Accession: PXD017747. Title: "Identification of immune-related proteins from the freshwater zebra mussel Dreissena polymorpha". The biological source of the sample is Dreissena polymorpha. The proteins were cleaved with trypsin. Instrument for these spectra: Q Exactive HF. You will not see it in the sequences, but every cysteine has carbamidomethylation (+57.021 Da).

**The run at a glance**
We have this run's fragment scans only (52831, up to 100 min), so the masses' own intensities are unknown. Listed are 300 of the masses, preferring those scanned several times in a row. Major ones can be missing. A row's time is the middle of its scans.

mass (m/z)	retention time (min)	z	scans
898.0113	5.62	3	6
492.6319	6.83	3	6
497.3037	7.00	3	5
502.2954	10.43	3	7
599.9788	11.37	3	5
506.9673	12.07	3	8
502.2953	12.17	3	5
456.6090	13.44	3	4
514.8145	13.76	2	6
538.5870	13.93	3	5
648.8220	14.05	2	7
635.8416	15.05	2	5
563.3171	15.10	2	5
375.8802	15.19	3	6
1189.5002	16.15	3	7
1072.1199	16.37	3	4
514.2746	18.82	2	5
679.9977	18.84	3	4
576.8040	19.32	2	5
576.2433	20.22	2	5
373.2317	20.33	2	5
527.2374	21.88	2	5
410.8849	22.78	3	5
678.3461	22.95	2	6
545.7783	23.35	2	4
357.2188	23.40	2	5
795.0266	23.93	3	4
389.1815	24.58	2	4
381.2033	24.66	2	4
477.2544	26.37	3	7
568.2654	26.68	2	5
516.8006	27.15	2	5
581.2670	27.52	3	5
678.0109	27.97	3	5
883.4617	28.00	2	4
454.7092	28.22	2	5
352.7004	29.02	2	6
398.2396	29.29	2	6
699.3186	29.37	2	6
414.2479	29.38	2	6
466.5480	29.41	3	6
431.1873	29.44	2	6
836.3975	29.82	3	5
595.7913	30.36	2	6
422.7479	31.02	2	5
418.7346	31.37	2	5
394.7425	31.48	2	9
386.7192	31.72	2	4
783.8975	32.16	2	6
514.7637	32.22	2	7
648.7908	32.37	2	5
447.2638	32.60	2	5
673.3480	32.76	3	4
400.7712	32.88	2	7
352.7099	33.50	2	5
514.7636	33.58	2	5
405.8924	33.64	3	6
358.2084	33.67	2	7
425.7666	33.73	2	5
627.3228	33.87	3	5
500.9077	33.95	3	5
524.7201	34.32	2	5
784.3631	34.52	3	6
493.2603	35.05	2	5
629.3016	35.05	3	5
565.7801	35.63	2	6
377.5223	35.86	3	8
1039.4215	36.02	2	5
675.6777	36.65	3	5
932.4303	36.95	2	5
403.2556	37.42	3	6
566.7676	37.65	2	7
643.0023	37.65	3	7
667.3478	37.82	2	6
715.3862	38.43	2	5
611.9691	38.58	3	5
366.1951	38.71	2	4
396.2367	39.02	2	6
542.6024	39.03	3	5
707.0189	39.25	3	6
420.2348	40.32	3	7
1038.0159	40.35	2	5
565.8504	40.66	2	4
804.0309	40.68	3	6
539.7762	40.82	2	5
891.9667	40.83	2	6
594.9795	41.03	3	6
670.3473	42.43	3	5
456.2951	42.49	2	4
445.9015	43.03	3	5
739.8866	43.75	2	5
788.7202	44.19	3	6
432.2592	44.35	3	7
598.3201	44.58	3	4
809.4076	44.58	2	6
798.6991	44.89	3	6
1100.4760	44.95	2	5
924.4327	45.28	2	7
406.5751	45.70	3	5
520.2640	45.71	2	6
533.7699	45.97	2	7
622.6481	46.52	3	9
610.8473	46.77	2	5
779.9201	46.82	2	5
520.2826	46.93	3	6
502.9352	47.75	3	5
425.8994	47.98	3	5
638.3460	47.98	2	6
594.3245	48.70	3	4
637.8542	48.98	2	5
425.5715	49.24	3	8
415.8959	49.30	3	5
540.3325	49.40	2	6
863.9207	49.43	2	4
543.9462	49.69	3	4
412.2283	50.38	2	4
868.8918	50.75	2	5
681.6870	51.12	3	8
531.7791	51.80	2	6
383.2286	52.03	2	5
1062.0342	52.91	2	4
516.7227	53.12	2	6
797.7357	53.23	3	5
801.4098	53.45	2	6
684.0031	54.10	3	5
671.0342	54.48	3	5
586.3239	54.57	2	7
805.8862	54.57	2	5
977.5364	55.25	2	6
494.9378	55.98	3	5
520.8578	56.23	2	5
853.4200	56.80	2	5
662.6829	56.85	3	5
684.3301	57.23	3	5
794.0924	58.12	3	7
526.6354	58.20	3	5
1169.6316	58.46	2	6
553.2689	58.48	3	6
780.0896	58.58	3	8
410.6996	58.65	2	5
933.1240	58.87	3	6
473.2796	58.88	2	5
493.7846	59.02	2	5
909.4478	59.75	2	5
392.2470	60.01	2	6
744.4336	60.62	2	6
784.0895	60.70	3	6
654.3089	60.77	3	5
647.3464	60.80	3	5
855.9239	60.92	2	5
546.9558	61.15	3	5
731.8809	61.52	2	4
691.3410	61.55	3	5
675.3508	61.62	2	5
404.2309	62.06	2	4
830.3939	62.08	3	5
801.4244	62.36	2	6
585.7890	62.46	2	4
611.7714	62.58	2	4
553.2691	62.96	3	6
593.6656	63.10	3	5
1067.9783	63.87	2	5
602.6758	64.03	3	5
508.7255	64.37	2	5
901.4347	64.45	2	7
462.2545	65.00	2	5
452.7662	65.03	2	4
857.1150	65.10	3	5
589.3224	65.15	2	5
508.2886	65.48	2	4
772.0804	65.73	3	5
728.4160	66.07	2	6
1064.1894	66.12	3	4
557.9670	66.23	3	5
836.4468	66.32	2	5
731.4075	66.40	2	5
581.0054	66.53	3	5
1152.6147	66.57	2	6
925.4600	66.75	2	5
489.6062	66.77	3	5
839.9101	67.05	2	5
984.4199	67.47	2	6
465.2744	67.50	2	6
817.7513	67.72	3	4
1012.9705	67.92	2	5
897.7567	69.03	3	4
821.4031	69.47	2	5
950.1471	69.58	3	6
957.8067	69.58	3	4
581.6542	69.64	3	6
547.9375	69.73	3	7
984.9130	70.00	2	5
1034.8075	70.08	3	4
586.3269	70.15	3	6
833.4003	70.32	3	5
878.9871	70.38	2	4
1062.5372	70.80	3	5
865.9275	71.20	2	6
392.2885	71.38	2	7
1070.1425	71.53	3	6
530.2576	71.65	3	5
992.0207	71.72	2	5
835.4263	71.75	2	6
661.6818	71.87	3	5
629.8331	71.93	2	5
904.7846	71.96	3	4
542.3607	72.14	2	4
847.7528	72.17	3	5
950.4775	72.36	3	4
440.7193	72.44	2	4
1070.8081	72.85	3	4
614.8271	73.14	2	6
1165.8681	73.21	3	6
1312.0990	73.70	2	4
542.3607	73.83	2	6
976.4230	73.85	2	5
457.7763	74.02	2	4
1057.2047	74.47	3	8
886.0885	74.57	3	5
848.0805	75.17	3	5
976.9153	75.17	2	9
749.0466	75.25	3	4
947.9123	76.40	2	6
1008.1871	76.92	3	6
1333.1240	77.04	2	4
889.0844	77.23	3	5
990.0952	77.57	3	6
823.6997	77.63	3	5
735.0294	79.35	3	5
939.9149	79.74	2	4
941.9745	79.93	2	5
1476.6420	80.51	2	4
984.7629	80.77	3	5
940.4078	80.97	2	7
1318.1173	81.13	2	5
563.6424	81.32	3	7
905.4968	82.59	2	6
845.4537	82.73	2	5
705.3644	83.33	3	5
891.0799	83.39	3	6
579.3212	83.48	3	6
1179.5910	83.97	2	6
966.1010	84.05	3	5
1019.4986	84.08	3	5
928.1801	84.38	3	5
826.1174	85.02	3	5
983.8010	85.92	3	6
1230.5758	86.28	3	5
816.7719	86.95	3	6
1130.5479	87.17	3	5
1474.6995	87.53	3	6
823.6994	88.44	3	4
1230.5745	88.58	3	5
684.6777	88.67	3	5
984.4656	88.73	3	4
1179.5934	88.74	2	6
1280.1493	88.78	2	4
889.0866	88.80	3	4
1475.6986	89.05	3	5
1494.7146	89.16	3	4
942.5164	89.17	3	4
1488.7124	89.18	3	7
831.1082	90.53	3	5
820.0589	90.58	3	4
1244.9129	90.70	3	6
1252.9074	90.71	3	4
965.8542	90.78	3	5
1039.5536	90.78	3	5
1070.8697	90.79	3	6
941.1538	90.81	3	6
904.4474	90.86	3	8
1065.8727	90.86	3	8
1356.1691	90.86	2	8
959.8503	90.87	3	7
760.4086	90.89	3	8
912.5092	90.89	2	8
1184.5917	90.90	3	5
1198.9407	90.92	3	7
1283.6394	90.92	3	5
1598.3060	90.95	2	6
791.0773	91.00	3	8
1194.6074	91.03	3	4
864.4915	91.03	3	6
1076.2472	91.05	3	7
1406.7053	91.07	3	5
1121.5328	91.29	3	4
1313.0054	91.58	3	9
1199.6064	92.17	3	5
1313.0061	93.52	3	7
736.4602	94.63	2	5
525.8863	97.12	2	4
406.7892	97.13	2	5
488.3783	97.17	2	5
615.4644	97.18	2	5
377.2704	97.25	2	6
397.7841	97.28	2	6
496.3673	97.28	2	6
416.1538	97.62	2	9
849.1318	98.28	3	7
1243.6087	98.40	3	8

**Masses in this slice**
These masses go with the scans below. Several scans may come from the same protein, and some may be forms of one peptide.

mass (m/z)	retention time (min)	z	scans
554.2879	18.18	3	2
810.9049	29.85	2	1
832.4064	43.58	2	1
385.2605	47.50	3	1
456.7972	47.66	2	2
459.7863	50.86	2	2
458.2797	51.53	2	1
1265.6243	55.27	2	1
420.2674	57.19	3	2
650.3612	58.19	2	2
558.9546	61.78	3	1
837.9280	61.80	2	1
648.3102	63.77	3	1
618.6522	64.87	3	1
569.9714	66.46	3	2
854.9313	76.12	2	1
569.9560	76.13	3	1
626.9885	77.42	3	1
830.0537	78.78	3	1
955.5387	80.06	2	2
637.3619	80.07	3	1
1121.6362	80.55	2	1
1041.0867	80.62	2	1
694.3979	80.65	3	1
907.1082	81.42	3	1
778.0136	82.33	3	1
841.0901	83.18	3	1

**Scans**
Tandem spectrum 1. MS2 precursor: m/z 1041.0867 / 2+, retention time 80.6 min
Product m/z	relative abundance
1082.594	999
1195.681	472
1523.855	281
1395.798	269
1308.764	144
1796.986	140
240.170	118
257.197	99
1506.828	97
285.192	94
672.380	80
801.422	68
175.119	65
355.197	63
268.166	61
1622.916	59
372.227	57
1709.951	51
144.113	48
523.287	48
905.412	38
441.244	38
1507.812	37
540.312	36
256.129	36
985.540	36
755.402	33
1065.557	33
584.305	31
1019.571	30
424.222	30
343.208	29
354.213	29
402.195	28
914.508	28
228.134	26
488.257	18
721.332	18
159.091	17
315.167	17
Assignments:
144.113,a1
175.119,y1
228.134,int(VQ)
257.197,a2
268.166,b2-NH3
285.192,b2
315.167,int(SVQ)
354.213,b3-H2O
355.197,b3-NH3
372.227,b3
441.244,b4-H2O
488.257,y4
540.312,b5-H2O
672.380,y6
755.402,b7-H2O
801.422,y7
914.508,y8
985.540,y9
1082.594,y10
1195.681,y11
1308.764,y12
1395.798,y13
1506.828,y14-NH3
1523.855,y14
1622.916,y15
1709.951,y16
1796.986,y17
Leading candidate: K(+43.01)ISSVQSILPALELANQAR (very likely, 85%); alternatively something unlisted (long shot, 15%)

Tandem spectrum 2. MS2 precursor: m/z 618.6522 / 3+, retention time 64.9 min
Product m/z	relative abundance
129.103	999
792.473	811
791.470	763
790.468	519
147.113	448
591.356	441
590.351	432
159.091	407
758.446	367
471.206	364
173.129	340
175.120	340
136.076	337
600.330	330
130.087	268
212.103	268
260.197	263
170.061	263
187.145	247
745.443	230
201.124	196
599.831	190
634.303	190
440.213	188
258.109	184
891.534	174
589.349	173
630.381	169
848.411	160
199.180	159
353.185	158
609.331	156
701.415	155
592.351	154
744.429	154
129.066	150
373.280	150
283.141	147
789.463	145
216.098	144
Assignments:
129.103,y1-H2O
130.087,y1-NH3
147.113,y1
159.091,immonium W
187.145,y3++
258.109,int(GAE)
260.197,y2
373.280,y3
440.213,int(PNID)
471.206,b3
630.381,y5
701.415,y6
758.446,y7
Leading candidate: WFHPNIDGQGAEQLLK picked at isotope +1 (very likely, 90%)

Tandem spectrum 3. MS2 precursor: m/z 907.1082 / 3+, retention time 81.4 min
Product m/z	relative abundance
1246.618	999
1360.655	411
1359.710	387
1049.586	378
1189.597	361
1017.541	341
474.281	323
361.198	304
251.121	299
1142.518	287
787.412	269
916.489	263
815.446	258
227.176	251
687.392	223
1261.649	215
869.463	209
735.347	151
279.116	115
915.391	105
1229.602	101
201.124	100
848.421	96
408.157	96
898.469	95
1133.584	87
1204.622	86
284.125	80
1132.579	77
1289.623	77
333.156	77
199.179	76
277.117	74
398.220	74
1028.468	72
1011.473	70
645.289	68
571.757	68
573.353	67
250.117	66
Assignments:
251.121,a2
277.117,int(FE)
279.116,b2
333.156,int(NFA)
361.198,y2
408.157,b3
474.281,y3
571.757,b9++
573.353,y4
645.289,b10++
687.392,y5
815.446,y6
915.391,b7
916.489,y7
1017.541,y8
1028.468,b8
1132.579,y9
1133.584,y9 isotope
1142.518,b9
1189.597,y10
1229.602,y11-NH3
1246.618,y11
1359.710,y12
Leading candidate: MFEPLHCLNFAIGGDTTQNVLWR (near certain, 99%)

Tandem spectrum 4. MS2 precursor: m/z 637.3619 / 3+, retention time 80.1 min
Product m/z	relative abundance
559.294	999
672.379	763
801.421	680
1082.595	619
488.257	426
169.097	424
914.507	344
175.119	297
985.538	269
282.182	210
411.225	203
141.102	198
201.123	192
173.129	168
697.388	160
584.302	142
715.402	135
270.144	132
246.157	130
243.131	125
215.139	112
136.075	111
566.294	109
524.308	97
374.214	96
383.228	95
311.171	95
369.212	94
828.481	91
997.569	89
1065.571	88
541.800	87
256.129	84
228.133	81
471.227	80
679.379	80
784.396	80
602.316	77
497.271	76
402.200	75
Relative to scan 1, this peptide measures about 171.09 Da lighter. Shared peaks include scan 1's y1, y4, y6, y7, y8, y9 and y10.
Assignments:
141.102,int(PA-CO)
169.097,int(PA)
173.129,a2
175.119,y1
201.123,b2
228.133,int(VQ)
246.157,y2
270.144,b3-H2O
282.182,int(LPA)
369.212,b4-H2O
374.214,y3
402.200,int(SSVQ)
411.225,int(PALE)
471.227,y4-NH3
488.257,y4
497.271,b5-H2O
524.308,int(PALEL)
541.800,y10++
559.294,y5
584.302,b6-H2O
602.316,b6
672.379,y6
697.388,b7-H2O
715.402,b7
784.396,y7-NH3
801.421,y7
828.481,b8
914.507,y8
985.538,y9
1065.571,y10-NH3
1082.595,y10
Leading candidate: ISSVQSILPALELANQAR (near certain, 99%)

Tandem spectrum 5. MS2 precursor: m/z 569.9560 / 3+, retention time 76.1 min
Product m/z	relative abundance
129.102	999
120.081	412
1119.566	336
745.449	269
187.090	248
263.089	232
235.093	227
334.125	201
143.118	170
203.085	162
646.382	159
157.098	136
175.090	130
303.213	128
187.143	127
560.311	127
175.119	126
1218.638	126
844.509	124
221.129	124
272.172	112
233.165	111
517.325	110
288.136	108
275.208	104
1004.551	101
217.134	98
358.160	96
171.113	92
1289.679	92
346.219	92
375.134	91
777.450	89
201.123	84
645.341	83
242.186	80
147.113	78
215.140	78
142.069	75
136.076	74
Assignments:
129.102,a2
143.118,int(AV-CO)
147.113,y1
157.098,b2
171.113,int(AV)
175.090,int(MA-CO)
203.085,int(MA)
235.093,int(MM-CO)
242.186,int(LK)
263.089,int(MM)
275.208,y2
288.136,b3
334.125,int(MMA)
358.160,int(VEE)
375.134,int(VDC)
517.325,y4
645.341,y11++
646.382,y5
745.449,y6
844.509,y7
1004.551,y8
1119.566,y9
1218.638,y10
1289.679,y11
Leading candidate: GVMMAVDCVVEELKK (near certain, 99%)

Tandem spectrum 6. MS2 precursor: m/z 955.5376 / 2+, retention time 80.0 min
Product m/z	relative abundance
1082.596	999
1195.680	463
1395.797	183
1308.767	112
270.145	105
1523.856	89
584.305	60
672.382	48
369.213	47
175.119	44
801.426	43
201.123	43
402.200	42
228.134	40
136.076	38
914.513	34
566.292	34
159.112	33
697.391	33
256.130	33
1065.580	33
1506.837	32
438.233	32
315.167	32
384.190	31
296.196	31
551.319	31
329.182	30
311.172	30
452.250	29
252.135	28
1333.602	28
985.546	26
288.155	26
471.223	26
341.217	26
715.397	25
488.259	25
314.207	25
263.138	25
The same neutral mass as scan 4, at another charge and at about the same time. Recurring here: scan 4's b7, y1, y4, y6, y7, y8, y9 and y10.
Assignments:
175.119,y1
201.123,b2
228.134,int(VQ)
270.145,b3-H2O
288.155,b3
296.196,int(SIL-H2O)
311.172,int(QSI-H2O)
314.207,int(SIL)
315.167,int(SVQ)
329.182,int(QSI)
369.213,b4-H2O
402.200,int(SSVQ)
488.259,y4
584.305,b6-H2O
672.382,y6
697.391,b7-H2O
715.397,b7
801.426,y7
914.513,y8
985.546,y9
1065.580,y10-NH3
1082.596,y10
1195.680,y11
1308.767,y12
1395.797,y13
1506.837,y14-NH3
1523.856,y14
Leading candidate: ISSVQSILPALELANQAR (near certain, 99%)

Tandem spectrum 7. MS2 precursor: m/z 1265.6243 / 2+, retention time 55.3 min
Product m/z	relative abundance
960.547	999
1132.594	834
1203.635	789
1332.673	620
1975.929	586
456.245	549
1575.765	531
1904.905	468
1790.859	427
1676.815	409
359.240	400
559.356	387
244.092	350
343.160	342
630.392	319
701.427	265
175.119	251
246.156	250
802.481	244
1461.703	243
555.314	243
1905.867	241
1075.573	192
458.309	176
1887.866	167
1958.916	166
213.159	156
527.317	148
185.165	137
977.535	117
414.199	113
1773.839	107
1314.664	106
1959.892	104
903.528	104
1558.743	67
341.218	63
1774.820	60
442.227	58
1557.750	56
Assignments:
175.119,y1
185.165,a2
213.159,b2
244.092,int(QD)
246.156,y2
341.218,b3
343.160,int(VQD)
359.240,y3
414.199,int(QDVA)
442.227,int(VQDV)
456.245,b4
458.309,y4
527.317,a5
555.314,b5
559.356,y5
630.392,y6
701.427,y7
802.481,y8
903.528,y9
960.547,y10
1075.573,y11
1132.594,y12
1203.635,y13
1314.664,y14-H2O
1332.673,y14
1557.750,y16-H2O
1558.743,y16-NH3
1575.765,y16
1676.815,y17
1773.839,y18-NH3
1790.859,y18
1887.866,y19-NH3
1904.905,y19
1958.916,y20-NH3
1975.929,y20
Leading candidate: LVQDVANNTNEEAGDGTTAATVLAR (near certain, 99%)

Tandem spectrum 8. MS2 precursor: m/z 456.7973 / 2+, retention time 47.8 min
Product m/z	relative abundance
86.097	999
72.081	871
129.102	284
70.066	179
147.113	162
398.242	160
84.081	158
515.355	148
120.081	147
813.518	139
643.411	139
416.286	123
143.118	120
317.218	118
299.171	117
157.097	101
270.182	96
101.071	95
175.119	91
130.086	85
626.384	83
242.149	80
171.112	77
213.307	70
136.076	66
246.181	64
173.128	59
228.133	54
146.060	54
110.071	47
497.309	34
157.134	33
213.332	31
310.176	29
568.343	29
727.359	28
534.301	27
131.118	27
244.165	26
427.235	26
Assignments:
72.081,immonium V
84.081,immonium K-NH3
86.097,immonium L/I
101.071,immonium Q
129.102,a2
130.086,y1-NH3
143.118,int(GL-CO)
147.113,y1
157.097,b2
171.112,int(GL)
228.133,int(QV)
242.149,int(LQ)
246.181,y2
270.182,b3
299.171,int(GLQ)
317.218,y3
398.242,b4
416.286,y4
497.309,b5
515.355,y5
626.384,y6-NH3
643.411,y6
813.518,y8
Leading candidate: VGLQVVAVK (near certain, 99%)

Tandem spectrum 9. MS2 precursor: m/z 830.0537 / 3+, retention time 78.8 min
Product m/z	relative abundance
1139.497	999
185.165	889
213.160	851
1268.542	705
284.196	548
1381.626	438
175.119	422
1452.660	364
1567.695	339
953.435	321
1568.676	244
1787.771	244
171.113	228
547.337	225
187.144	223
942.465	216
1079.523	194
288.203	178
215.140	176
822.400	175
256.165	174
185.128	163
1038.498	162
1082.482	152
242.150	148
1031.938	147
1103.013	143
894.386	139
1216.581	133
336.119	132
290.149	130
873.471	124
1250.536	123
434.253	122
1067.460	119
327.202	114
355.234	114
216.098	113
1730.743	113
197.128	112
Assignments:
175.119,y1
185.128,int(LA)
185.165,a2
213.160,b2
216.098,int(AGS)
256.165,int(LAA)
284.196,b3
327.202,int(LAAA)
336.119,int(GYD)
355.234,b4
434.253,y3
547.337,y4
822.400,y6
894.386,y15++
953.435,y7
1031.938,y18++
1067.460,y19++
1082.482,y8
1139.497,y9
1250.536,y10-H2O
1268.542,y10
1381.626,y11
1452.660,y12
1567.695,y13
1730.743,y14
1787.771,y15
Leading candidate: VLAAAGSMGYDALEGEMCDLMKR (near certain, 99%)

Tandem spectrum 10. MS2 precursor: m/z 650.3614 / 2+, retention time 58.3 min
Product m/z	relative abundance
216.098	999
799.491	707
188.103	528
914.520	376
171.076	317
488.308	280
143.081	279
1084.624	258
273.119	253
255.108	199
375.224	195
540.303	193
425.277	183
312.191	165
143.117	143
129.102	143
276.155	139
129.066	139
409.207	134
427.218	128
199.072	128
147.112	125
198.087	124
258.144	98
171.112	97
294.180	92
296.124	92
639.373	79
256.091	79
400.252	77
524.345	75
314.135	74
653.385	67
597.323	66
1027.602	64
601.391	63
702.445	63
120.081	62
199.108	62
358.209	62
Assignments:
129.102,y1-H2O
143.117,int(GI-CO)
147.112,y1
171.112,int(GI)
188.103,a2
198.087,b2-H2O
199.072,b2-NH3
199.108,int(PT)
216.098,b2
255.108,b3-H2O
256.091,b3-NH3
258.144,y2-H2O
273.119,b3
276.155,y2
294.180,int(PTI-H2O)
296.124,int(DPT-H2O)
312.191,int(PTI)
314.135,int(DPT)
375.224,y3
400.252,y7++
425.277,int(PTII)
427.218,int(IDPT)
488.308,y4
524.345,int(PTIIV)
601.391,y5
653.385,int(PTIIVE)
702.445,y6
799.491,y7
914.520,y8
1027.602,y9
1084.624,y10
Leading candidate: NTGIDPTIIVEK (near certain, 99%)

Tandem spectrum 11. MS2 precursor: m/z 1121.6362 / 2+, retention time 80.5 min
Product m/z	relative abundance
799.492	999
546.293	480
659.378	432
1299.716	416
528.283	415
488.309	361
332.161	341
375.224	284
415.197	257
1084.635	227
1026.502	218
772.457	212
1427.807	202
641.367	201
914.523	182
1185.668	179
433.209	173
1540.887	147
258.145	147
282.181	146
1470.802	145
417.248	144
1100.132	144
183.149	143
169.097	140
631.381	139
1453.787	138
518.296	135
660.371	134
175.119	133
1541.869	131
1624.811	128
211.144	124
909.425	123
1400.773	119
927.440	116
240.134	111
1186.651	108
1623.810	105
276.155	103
Relative to scan 10, the neutral mass is about 942.55 Da heavier. Recurring here: that scan's y2, y3, y4, y7, y8 and y10.
Assignments:
169.097,int(PA)
183.149,a2
211.144,b2
258.145,y2-H2O
276.155,y2
282.181,b3
332.161,int(PAY)
375.224,y3
433.209,int(PAYT)
488.309,y4
518.296,a5
528.283,b5-H2O
546.293,b5
631.381,a6
641.367,b6-H2O
659.378,b6
772.457,b7
799.492,y7
914.523,y8
1084.635,y10
1185.668,y11
1299.716,y12
1453.787,y13-NH3
1470.802,y13
Leading candidate: IPAYTIIK(+43.01)NTGIDPTIIVEK (very likely, 90%)

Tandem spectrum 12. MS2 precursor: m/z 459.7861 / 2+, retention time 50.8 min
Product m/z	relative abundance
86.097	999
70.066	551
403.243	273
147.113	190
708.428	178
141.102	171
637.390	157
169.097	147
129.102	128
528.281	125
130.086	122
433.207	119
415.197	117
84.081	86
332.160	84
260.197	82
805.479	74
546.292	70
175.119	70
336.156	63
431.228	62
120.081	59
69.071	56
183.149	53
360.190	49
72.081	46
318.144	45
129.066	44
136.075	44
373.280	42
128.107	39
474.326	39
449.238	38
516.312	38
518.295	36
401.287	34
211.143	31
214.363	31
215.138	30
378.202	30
Assignments:
70.066,immonium P
84.081,immonium K-NH3
86.097,immonium L/I
129.102,y1-H2O
130.086,y1-NH3
136.075,immonium Y
141.102,int(PA-CO)
147.113,y1
169.097,int(PA)
183.149,a2
211.143,b2
215.138,int(TI)
260.197,y2
318.144,int(AYT-H2O)
332.160,int(PAY)
336.156,int(AYT)
360.190,int(YTI-H2O)
373.280,y3
378.202,int(YTI)
403.243,y7++
433.207,int(PAYT)
449.238,int(AYTI)
474.326,y4
518.295,a5
528.281,b5-H2O
546.292,b5
637.390,y5
708.428,y6
805.479,y7
Leading candidate: IPAYTIIK (near certain, 99%)

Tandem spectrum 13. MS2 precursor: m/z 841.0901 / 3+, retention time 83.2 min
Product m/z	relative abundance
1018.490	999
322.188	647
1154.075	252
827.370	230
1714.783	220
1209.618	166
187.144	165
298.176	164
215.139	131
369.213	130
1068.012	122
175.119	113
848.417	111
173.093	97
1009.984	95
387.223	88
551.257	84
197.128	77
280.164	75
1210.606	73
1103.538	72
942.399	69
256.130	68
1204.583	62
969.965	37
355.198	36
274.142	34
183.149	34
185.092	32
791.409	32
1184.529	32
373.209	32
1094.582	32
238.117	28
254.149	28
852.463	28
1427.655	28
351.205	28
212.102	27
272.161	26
Assignments:
173.093,int(TA)
175.119,y1
187.144,a2
197.128,b2-H2O
212.102,int(PN)
215.139,b2
254.149,int(TAV-H2O)
256.130,int(TTA-H2O)
272.161,int(TAV)
274.142,int(TTA)
298.176,b3-H2O
322.188,y2
369.213,b4-H2O
373.209,int(TTAV)
387.223,b4
551.257,y4
827.370,y6
848.417,y13++
942.399,y7
969.965,y15++
1009.984,y16-NH3++
1018.490,y16++
1068.012,y17++
1103.538,y18++
1154.075,y19++
1184.529,y9
1204.583,y20++
Leading candidate: LTTAVPNELRIELEDFENDFR (near certain, 99%)

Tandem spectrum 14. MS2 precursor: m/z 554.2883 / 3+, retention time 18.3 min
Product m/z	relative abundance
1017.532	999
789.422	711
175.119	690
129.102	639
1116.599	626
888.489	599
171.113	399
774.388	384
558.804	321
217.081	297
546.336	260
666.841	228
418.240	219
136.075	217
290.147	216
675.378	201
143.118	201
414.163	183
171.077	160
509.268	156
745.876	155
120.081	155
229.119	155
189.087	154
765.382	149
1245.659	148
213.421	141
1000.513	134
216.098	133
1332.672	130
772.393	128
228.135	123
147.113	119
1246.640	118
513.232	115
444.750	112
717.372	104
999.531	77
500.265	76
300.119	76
Assignments:
143.118,a2
171.077,int(TS-H2O)
171.113,b2
175.119,y1
189.087,int(TS)
216.098,int(GGT)
217.081,int(SE)
228.135,b3
229.119,int(EV)
290.147,y2
418.240,y3
444.750,y7++
500.265,y8-H2O++
509.268,y8++
546.336,y4
558.804,y9++
666.841,y11++
675.378,y5
717.372,y12++
745.876,y13++
765.382,y14-H2O++
772.393,y6-NH3
774.388,y14++
789.422,y6
888.489,y7
999.531,y8-H2O
1000.513,y8-NH3
1017.532,y8
1116.599,y9
1332.672,y11
Leading candidate: IGGTSEVEVNEKKDR (near certain, 99%)

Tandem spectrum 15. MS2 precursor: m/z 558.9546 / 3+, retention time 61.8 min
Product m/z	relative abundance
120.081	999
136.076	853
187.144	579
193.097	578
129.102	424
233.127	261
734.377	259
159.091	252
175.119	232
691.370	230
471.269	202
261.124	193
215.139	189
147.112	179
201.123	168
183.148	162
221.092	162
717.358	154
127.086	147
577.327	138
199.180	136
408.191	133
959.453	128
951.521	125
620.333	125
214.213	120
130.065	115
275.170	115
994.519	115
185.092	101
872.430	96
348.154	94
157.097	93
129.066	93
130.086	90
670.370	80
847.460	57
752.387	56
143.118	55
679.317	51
Assignments:
120.081,immonium F
129.066,int(GA)
129.102,y1-H2O
130.086,y1-NH3
136.076,immonium Y
147.112,y1
157.097,int(SP-CO)
185.092,int(SP)
193.097,a2
201.123,y2-NH3
221.092,b2
233.127,int(PY-CO)
261.124,int(PY)
275.170,y3
348.154,int(SPY)
408.191,int(PYF)
620.333,y6
717.358,y7-NH3
734.377,y7
847.460,y8
994.519,y9
Leading candidate: GYISPYFINSSK(+43.01)GAK (very likely, 85%); alternatively something unlisted (long shot, 15%)

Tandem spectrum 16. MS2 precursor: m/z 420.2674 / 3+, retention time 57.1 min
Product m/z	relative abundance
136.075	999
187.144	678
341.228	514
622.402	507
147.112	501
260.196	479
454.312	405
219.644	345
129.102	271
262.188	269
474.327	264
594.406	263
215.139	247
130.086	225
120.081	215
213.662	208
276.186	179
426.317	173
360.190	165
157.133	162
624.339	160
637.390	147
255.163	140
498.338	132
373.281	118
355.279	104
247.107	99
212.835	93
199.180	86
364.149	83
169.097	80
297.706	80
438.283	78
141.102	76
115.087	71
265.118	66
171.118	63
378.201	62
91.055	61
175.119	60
Compared with scan 12, this peptide measures about 340.22 Da heavier. Recurring here: scan 12's y1, y2, y3, y4 and y5.
Assignments:
129.102,y1-H2O
130.086,y1-NH3
136.075,immonium Y
141.102,int(PA-CO)
147.112,y1
157.133,a2
169.097,int(PA)
171.118,b3++
187.144,y3++
215.139,int(TI)
247.107,int(YT-H2O)
260.196,y2
265.118,int(YT)
276.186,b5++
341.228,b3
360.190,int(YTI-H2O)
373.281,y3
378.201,int(YTI)
426.317,a4
438.283,int(RIPA)
454.312,b4
474.327,y4
594.406,a6
622.402,b6
637.390,y5
Leading candidate: ALRIPAYTIIK (near certain, 99%)

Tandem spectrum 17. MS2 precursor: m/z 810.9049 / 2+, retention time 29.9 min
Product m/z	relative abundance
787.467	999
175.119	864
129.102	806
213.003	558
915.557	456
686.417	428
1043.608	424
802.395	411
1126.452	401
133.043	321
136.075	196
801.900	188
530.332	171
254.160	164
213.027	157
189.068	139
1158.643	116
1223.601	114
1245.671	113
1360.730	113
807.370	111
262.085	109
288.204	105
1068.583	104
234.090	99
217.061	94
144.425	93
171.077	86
Assignments:
133.043,a1
175.119,y1
234.090,a2
262.085,b2
288.204,y2
530.332,y4
686.417,y6
787.467,y7
801.900,precursor-H2O++
802.395,precursor-NH3++
915.557,y8
1043.608,y9
1158.643,y10
1245.671,y11
Leading candidate: CTNSDQKTGVEIIR (near certain, 99%)

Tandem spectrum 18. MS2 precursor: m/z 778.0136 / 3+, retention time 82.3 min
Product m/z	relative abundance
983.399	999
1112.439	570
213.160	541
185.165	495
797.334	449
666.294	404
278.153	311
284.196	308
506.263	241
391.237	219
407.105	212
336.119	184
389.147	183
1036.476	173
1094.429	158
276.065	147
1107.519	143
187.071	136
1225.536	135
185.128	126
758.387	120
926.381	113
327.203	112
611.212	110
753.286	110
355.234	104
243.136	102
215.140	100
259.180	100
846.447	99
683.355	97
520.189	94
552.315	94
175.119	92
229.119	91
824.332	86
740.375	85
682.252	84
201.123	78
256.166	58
Compared with scan 9, the neutral mass is about 156.12 Da lighter. Shared peaks include that scan's b2, b3 and b4. Shifted by that mass: scan 9's y6 to 666.294 (y5 here), y8 to 926.381 (y7 here), y9 to 983.399 (y8 here), y10 to 1112.439 (y9 here).
Assignments:
185.128,int(LA)
185.165,a2
187.071,int(DA)
201.123,int(DL-CO)
213.160,b2
215.140,int(LE-CO)
229.119,int(DL)
243.136,int(LE)
256.166,int(LAA)
276.065,int(CD)
278.153,y2
284.196,b3
327.203,int(LAAA)
336.119,int(GYD)
355.234,b4
389.147,int(CDL)
391.237,y3
407.105,int(MCD)
506.263,y4
520.189,int(MCDL)
552.315,b7-H2O
666.294,y5
683.355,b8-H2O
740.375,b9-H2O
758.387,b9
797.334,y6
926.381,y7
983.399,y8
1036.476,b11
1094.429,y9-H2O
1107.519,b12
1112.439,y9
1225.536,y10
Leading candidate: VLAAAGSMGYDALEGEMCDLMK (near certain, 99%)

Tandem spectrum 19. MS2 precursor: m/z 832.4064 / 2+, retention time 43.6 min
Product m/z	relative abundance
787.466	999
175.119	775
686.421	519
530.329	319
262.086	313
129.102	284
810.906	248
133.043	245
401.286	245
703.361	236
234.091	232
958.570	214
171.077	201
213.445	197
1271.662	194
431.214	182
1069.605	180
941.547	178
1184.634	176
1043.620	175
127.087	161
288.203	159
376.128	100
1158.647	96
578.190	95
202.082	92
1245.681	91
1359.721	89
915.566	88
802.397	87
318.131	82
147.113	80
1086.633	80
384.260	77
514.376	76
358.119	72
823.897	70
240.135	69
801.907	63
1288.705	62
Compared with scan 17, this peptide measures about 43.00 Da heavier. Recurring here: scan 17's b2, y1, y2, y4, y6 and y7. Moved by the same mass: scan 17's y8 to 958.570, y9 to 1086.633.
Assignments:
133.043,a1
175.119,y1
202.082,int(NS)
234.091,a2
262.086,b2
288.203,y2
358.119,b3-H2O
376.128,b3
384.260,y3-NH3
401.286,y3
530.329,y4
578.190,b5
686.421,y6
787.466,y7
823.897,precursor-NH3++
941.547,y8-NH3
958.570,y8
1069.605,y9-NH3
1086.633,y9
1184.634,y10-NH3
1271.662,y11-NH3
1288.705,y11
Leading candidate: CTNSDQK(+43.01)TGVEIIR (very likely, 90%)

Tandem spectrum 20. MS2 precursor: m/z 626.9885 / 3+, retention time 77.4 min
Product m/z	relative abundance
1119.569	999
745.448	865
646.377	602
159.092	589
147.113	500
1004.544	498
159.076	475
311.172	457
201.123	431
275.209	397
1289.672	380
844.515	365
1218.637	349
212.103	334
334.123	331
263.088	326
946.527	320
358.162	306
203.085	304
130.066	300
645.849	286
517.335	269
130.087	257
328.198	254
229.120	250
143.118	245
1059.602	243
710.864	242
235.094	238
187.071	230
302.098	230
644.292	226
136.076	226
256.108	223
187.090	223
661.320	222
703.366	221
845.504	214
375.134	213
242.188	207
Against scan 5, this peptide measures about 171.10 Da heavier. Recurring here: that scan's y4, y5, y6, y7, y8, y9, y10 and y11. Moved by the same mass: that scan's b2 to 328.198 (b3 here).
Assignments:
130.087,y1-NH3
147.113,y1
201.123,int(VE-CO)
203.085,int(MA)
212.103,b2-NH3
229.120,int(VE)
235.094,int(MM-CO)
242.188,int(LK)
263.088,int(MM)
275.209,y2
311.172,b3-NH3
328.198,b3
334.123,int(MMA)
358.162,int(VEE)
375.134,int(VDC)
517.335,y4
644.292,b6-NH3
646.377,y5
661.320,b6
710.864,y12++
745.448,y6
844.515,y7
1004.544,y8
1119.569,y9
1218.637,y10
1289.672,y11
Leading candidate: (+43.01)-KGVMMAVDCVVEELKK (likely, 75%); alternatively K(+43.01)GVMMAVDCVVEELKK (long shot, 15%)
The site of the modification is ambiguous.

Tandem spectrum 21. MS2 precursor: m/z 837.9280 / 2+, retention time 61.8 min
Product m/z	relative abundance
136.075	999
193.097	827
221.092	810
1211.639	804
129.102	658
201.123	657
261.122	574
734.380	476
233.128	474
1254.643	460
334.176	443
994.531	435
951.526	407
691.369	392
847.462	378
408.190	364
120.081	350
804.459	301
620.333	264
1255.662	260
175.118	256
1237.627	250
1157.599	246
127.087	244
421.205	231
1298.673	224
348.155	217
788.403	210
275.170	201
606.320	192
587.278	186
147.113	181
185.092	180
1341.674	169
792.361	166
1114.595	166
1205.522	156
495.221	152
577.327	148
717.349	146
The same neutral mass as scan 15, in a different charge state and at about the same time. Recurring here: that scan's b2, y1, y3, y6, y7, y8 and y9.
Assignments:
120.081,immonium F
129.102,y1-H2O
136.075,immonium Y
147.113,y1
185.092,int(SP)
193.097,a2
201.123,y2-NH3
221.092,b2
233.128,int(PY-CO)
261.122,int(PY)
275.170,y3
334.176,b3
348.155,int(SPY)
408.190,int(PYF)
421.205,b4
495.221,int(SPYF)
620.333,y6
717.349,y7-NH3
734.380,y7
847.462,y8
994.531,y9
1157.599,y10
1237.627,y11-NH3
1254.643,y11
1341.674,y12
Leading candidate: GYISPYFINSSK(+43.01)GAK (very likely, 90%)

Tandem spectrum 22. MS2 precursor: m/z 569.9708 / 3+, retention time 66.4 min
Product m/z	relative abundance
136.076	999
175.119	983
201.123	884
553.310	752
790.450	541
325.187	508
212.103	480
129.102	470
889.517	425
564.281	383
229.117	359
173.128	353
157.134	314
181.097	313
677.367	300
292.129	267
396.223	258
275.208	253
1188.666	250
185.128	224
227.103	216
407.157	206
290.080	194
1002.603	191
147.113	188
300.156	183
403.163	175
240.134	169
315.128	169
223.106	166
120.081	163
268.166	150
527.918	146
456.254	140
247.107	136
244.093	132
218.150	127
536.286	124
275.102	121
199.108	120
Assignments:
129.102,y1-H2O
136.076,immonium Y
147.113,y1
201.123,a2
229.117,b2
275.208,y2
300.156,int(DAL)
315.128,int(QDA)
403.163,int(LCE)
407.157,int(YQD)
564.281,y4
677.367,y5
790.450,y6
889.517,y7
1002.603,y8
1188.666,y10
Leading candidate: VEYQDALVLLCEKK (near certain, 99%)

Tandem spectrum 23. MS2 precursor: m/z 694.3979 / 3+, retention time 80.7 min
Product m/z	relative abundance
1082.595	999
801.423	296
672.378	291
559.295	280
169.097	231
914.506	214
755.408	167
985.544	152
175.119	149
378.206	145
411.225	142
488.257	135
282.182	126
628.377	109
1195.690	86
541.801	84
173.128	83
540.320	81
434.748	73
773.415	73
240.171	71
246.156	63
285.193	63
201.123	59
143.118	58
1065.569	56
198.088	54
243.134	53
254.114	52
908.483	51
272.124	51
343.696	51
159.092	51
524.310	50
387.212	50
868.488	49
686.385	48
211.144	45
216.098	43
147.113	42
Same neutral mass as scan 1, in a different charge state and at about the same time. The peaks in common include that scan's y1, y4, y6, y7, y8, y9, y10 and y11.
Assignments:
169.097,int(PA)
173.128,int(IS-CO)
175.119,y1
198.088,int(QS-H2O)
201.123,int(IS)
211.144,int(LP)
216.098,int(QS)
243.134,int(LE)
246.156,y2
282.182,int(LPA)
285.193,b2
343.696,b6++
378.206,b7-H2O++
387.212,b7++
411.225,int(PALE)
434.748,b8-H2O++
488.257,y4
524.310,int(PALEL)
540.320,b5-H2O
541.801,y10++
559.295,y5
672.378,y6
686.385,b6
755.408,b7-H2O
773.415,b7
801.423,y7
868.488,b8-H2O
914.506,y8
985.544,y9
1065.569,y10-NH3
1082.595,y10
1195.690,y11
Leading candidate: K(+43.01)ISSVQSILPALELANQAR (toss-up, 60%); alternatively (+43.01)-KISSVQSILPALELANQAR (long shot, 30%)
The site of the modification is ambiguous.

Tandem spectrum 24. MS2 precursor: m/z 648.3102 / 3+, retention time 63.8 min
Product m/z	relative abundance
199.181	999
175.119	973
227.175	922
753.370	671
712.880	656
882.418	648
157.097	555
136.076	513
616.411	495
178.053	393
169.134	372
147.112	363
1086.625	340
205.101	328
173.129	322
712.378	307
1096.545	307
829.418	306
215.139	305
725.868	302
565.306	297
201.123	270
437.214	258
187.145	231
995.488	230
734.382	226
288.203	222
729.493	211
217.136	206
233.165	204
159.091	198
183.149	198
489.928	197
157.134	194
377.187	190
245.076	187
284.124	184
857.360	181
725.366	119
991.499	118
Assignments:
175.119,y1
205.101,a2
377.187,y6++
437.214,y3
565.306,y4
725.366,y12-H2O++
753.370,y6
882.418,y7
995.488,y8
1096.545,y9
Leading candidate: TMKDELETIEGMKFDR (very likely, 90%)

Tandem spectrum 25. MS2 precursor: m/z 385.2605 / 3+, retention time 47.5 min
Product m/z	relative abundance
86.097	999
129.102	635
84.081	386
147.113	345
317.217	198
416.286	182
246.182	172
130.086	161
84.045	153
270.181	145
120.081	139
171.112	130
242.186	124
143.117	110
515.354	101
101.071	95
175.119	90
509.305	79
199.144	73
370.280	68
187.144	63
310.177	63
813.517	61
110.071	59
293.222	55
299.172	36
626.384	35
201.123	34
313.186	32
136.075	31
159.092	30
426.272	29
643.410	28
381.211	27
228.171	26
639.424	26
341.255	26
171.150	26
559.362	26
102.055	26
Against scan 8, the neutral mass is about 241.18 Da heavier. Shared peaks include that scan's y1, y2, y3, y4, y5, y6 and y8.
Assignments:
84.045,immonium Q-NH3
84.081,immonium K-NH3
86.097,immonium L/I
101.071,immonium Q
129.102,y1-H2O
130.086,y1-NH3
143.117,int(GL-CO)
147.113,y1
171.112,int(GL)
171.150,int(VV-CO)
199.144,int(VV)
228.171,y2-H2O
242.186,b2
246.182,y2
270.181,int(VGL)
299.172,int(GLQ)
317.217,y3
341.255,b3
416.286,y4
515.354,y5
626.384,y6-NH3
643.410,y6
813.517,y8
Leading candidate: IKVGLQVVAVK (near certain, 99%)

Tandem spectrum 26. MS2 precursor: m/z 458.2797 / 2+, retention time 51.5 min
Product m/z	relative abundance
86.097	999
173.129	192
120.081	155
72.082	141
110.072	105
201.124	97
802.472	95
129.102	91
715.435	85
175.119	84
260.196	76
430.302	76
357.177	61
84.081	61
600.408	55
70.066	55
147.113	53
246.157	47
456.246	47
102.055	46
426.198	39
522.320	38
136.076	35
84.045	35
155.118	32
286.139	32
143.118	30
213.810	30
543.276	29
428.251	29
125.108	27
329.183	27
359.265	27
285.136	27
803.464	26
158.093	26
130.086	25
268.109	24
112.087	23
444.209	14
Assignments:
84.081,immonium K-NH3
86.097,immonium L/I
129.102,y1-H2O
130.086,y1-NH3
147.113,y1
173.129,a2
201.124,b2
260.196,y2
456.246,int(DNLI)
543.276,b5
600.408,y5
715.435,y6
802.472,y7
Leading candidate: ISDNLILK (near certain, 99%)

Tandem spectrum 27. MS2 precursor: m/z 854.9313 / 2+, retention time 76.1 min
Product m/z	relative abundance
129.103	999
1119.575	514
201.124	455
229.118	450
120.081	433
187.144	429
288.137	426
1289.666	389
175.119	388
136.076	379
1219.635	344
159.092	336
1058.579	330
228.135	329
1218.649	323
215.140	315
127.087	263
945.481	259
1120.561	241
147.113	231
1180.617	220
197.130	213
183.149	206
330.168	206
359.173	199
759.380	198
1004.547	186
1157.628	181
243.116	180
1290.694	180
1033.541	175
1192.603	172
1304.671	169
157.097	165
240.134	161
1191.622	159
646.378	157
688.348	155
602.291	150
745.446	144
Assignments:
129.103,a2
147.113,y1
157.097,b2
288.137,b3
359.173,int(CVV)
646.378,y5
745.446,y6
1004.547,y8
1119.575,y9
1218.649,y10
1289.666,y11
Leading candidate: GVMMAVDCVVEELKK picked at isotope +1 (near certain, 99%)

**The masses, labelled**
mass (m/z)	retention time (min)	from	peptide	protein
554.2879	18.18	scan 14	IGGTSEVEVNEKKDR	Heat shock protein 60 (A0A9D4HIY9)
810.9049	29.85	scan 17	CTNSDQKTGVEIIR	Heat shock protein 60 (A0A9D4HIY9)
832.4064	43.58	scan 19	CTNSDQK(+43.01)TGVEIIR	Heat shock protein 60 (A0A9D4HIY9)
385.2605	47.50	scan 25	IKVGLQVVAVK	Heat shock protein 60 (A0A9D4HIY9)
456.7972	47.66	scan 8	VGLQVVAVK	Heat shock protein 60 (A0A9D4HIY9)
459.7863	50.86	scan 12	IPAYTIIK	Heat shock protein 60 (A0A9D4HIY9)
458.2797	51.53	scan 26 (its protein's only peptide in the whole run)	ISDNLILK	Delta-1-pyrroline-5-carboxylate synthase (A0A9D4EWJ9) (rests on one peptide)
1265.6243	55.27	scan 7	LVQDVANNTNEEAGDGTTAATVLAR	Heat shock protein 60 (A0A9D4HIY9)
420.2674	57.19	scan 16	ALRIPAYTIIK	Heat shock protein 60 (A0A9D4HIY9)
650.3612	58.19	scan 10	NTGIDPTIIVEK	Heat shock protein 60 (A0A9D4HIY9)
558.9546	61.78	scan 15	GYISPYFINSSK(+43.01)GAK	Heat shock protein 60 (A0A9D4HIY9)
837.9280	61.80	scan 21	GYISPYFINSSK(+43.01)GAK	Heat shock protein 60 (A0A9D4HIY9)
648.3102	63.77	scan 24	TMKDELETIEGMKFDR	Heat shock protein 60 (A0A9D4HIY9)
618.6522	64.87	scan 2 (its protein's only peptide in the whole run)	WFHPNIDGQGAEQLLK picked at isotope +1	protein-tyrosine-phosphatase (A0A9D4F5L8) (rests on one peptide)
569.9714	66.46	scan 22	VEYQDALVLLCEKK	Heat shock protein 60 (A0A9D4HIY9)
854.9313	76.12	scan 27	GVMMAVDCVVEELKK picked at isotope +1	Heat shock protein 60 (A0A9D4HIY9)
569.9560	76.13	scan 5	GVMMAVDCVVEELKK	Heat shock protein 60 (A0A9D4HIY9)
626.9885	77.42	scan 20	(+43.01)-KGVMMAVDCVVEELKK (site uncertain)	Heat shock protein 60 (A0A9D4HIY9)
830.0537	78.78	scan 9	VLAAAGSMGYDALEGEMCDLMKR	Heat shock protein 60 (A0A9D4HIY9)
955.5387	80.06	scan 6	ISSVQSILPALELANQAR	Heat shock protein 60 (A0A9D4HIY9)
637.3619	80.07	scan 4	ISSVQSILPALELANQAR	Heat shock protein 60 (A0A9D4HIY9)
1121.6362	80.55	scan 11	IPAYTIIK(+43.01)NTGIDPTIIVEK	Heat shock protein 60 (A0A9D4HIY9)
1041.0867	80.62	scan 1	K(+43.01)ISSVQSILPALELANQAR	Heat shock protein 60 (A0A9D4HIY9)
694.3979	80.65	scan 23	K(+43.01)ISSVQSILPALELANQAR (site uncertain)	Heat shock protein 60 (A0A9D4HIY9)
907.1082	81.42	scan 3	MFEPLHCLNFAIGGDTTQNVLWR	SGNH hydrolase-type esterase domain-containing protein (A0A9D4BG94)
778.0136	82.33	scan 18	VLAAAGSMGYDALEGEMCDLMK	Heat shock protein 60 (A0A9D4HIY9)
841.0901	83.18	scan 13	LTTAVPNELRIELEDFENDFR	Fibrinogen C-terminal domain-containing protein (A0A9D4RXT6)

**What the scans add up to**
- Scans 1, 4, 5, 6, 7, 8, 9, 10, 11, 12, 14, 15, 16, 17, 18, 19, 20, 21, 22, 23, 24, 25 and 27: 18 peptides of Heat shock protein 60 (DPMN_062056, A0A9D4HIY9). These scans cover residues 102-126, 147-162, 211-273, 296-306, 411-425, 461-474 and 476-521 of its 580 residues.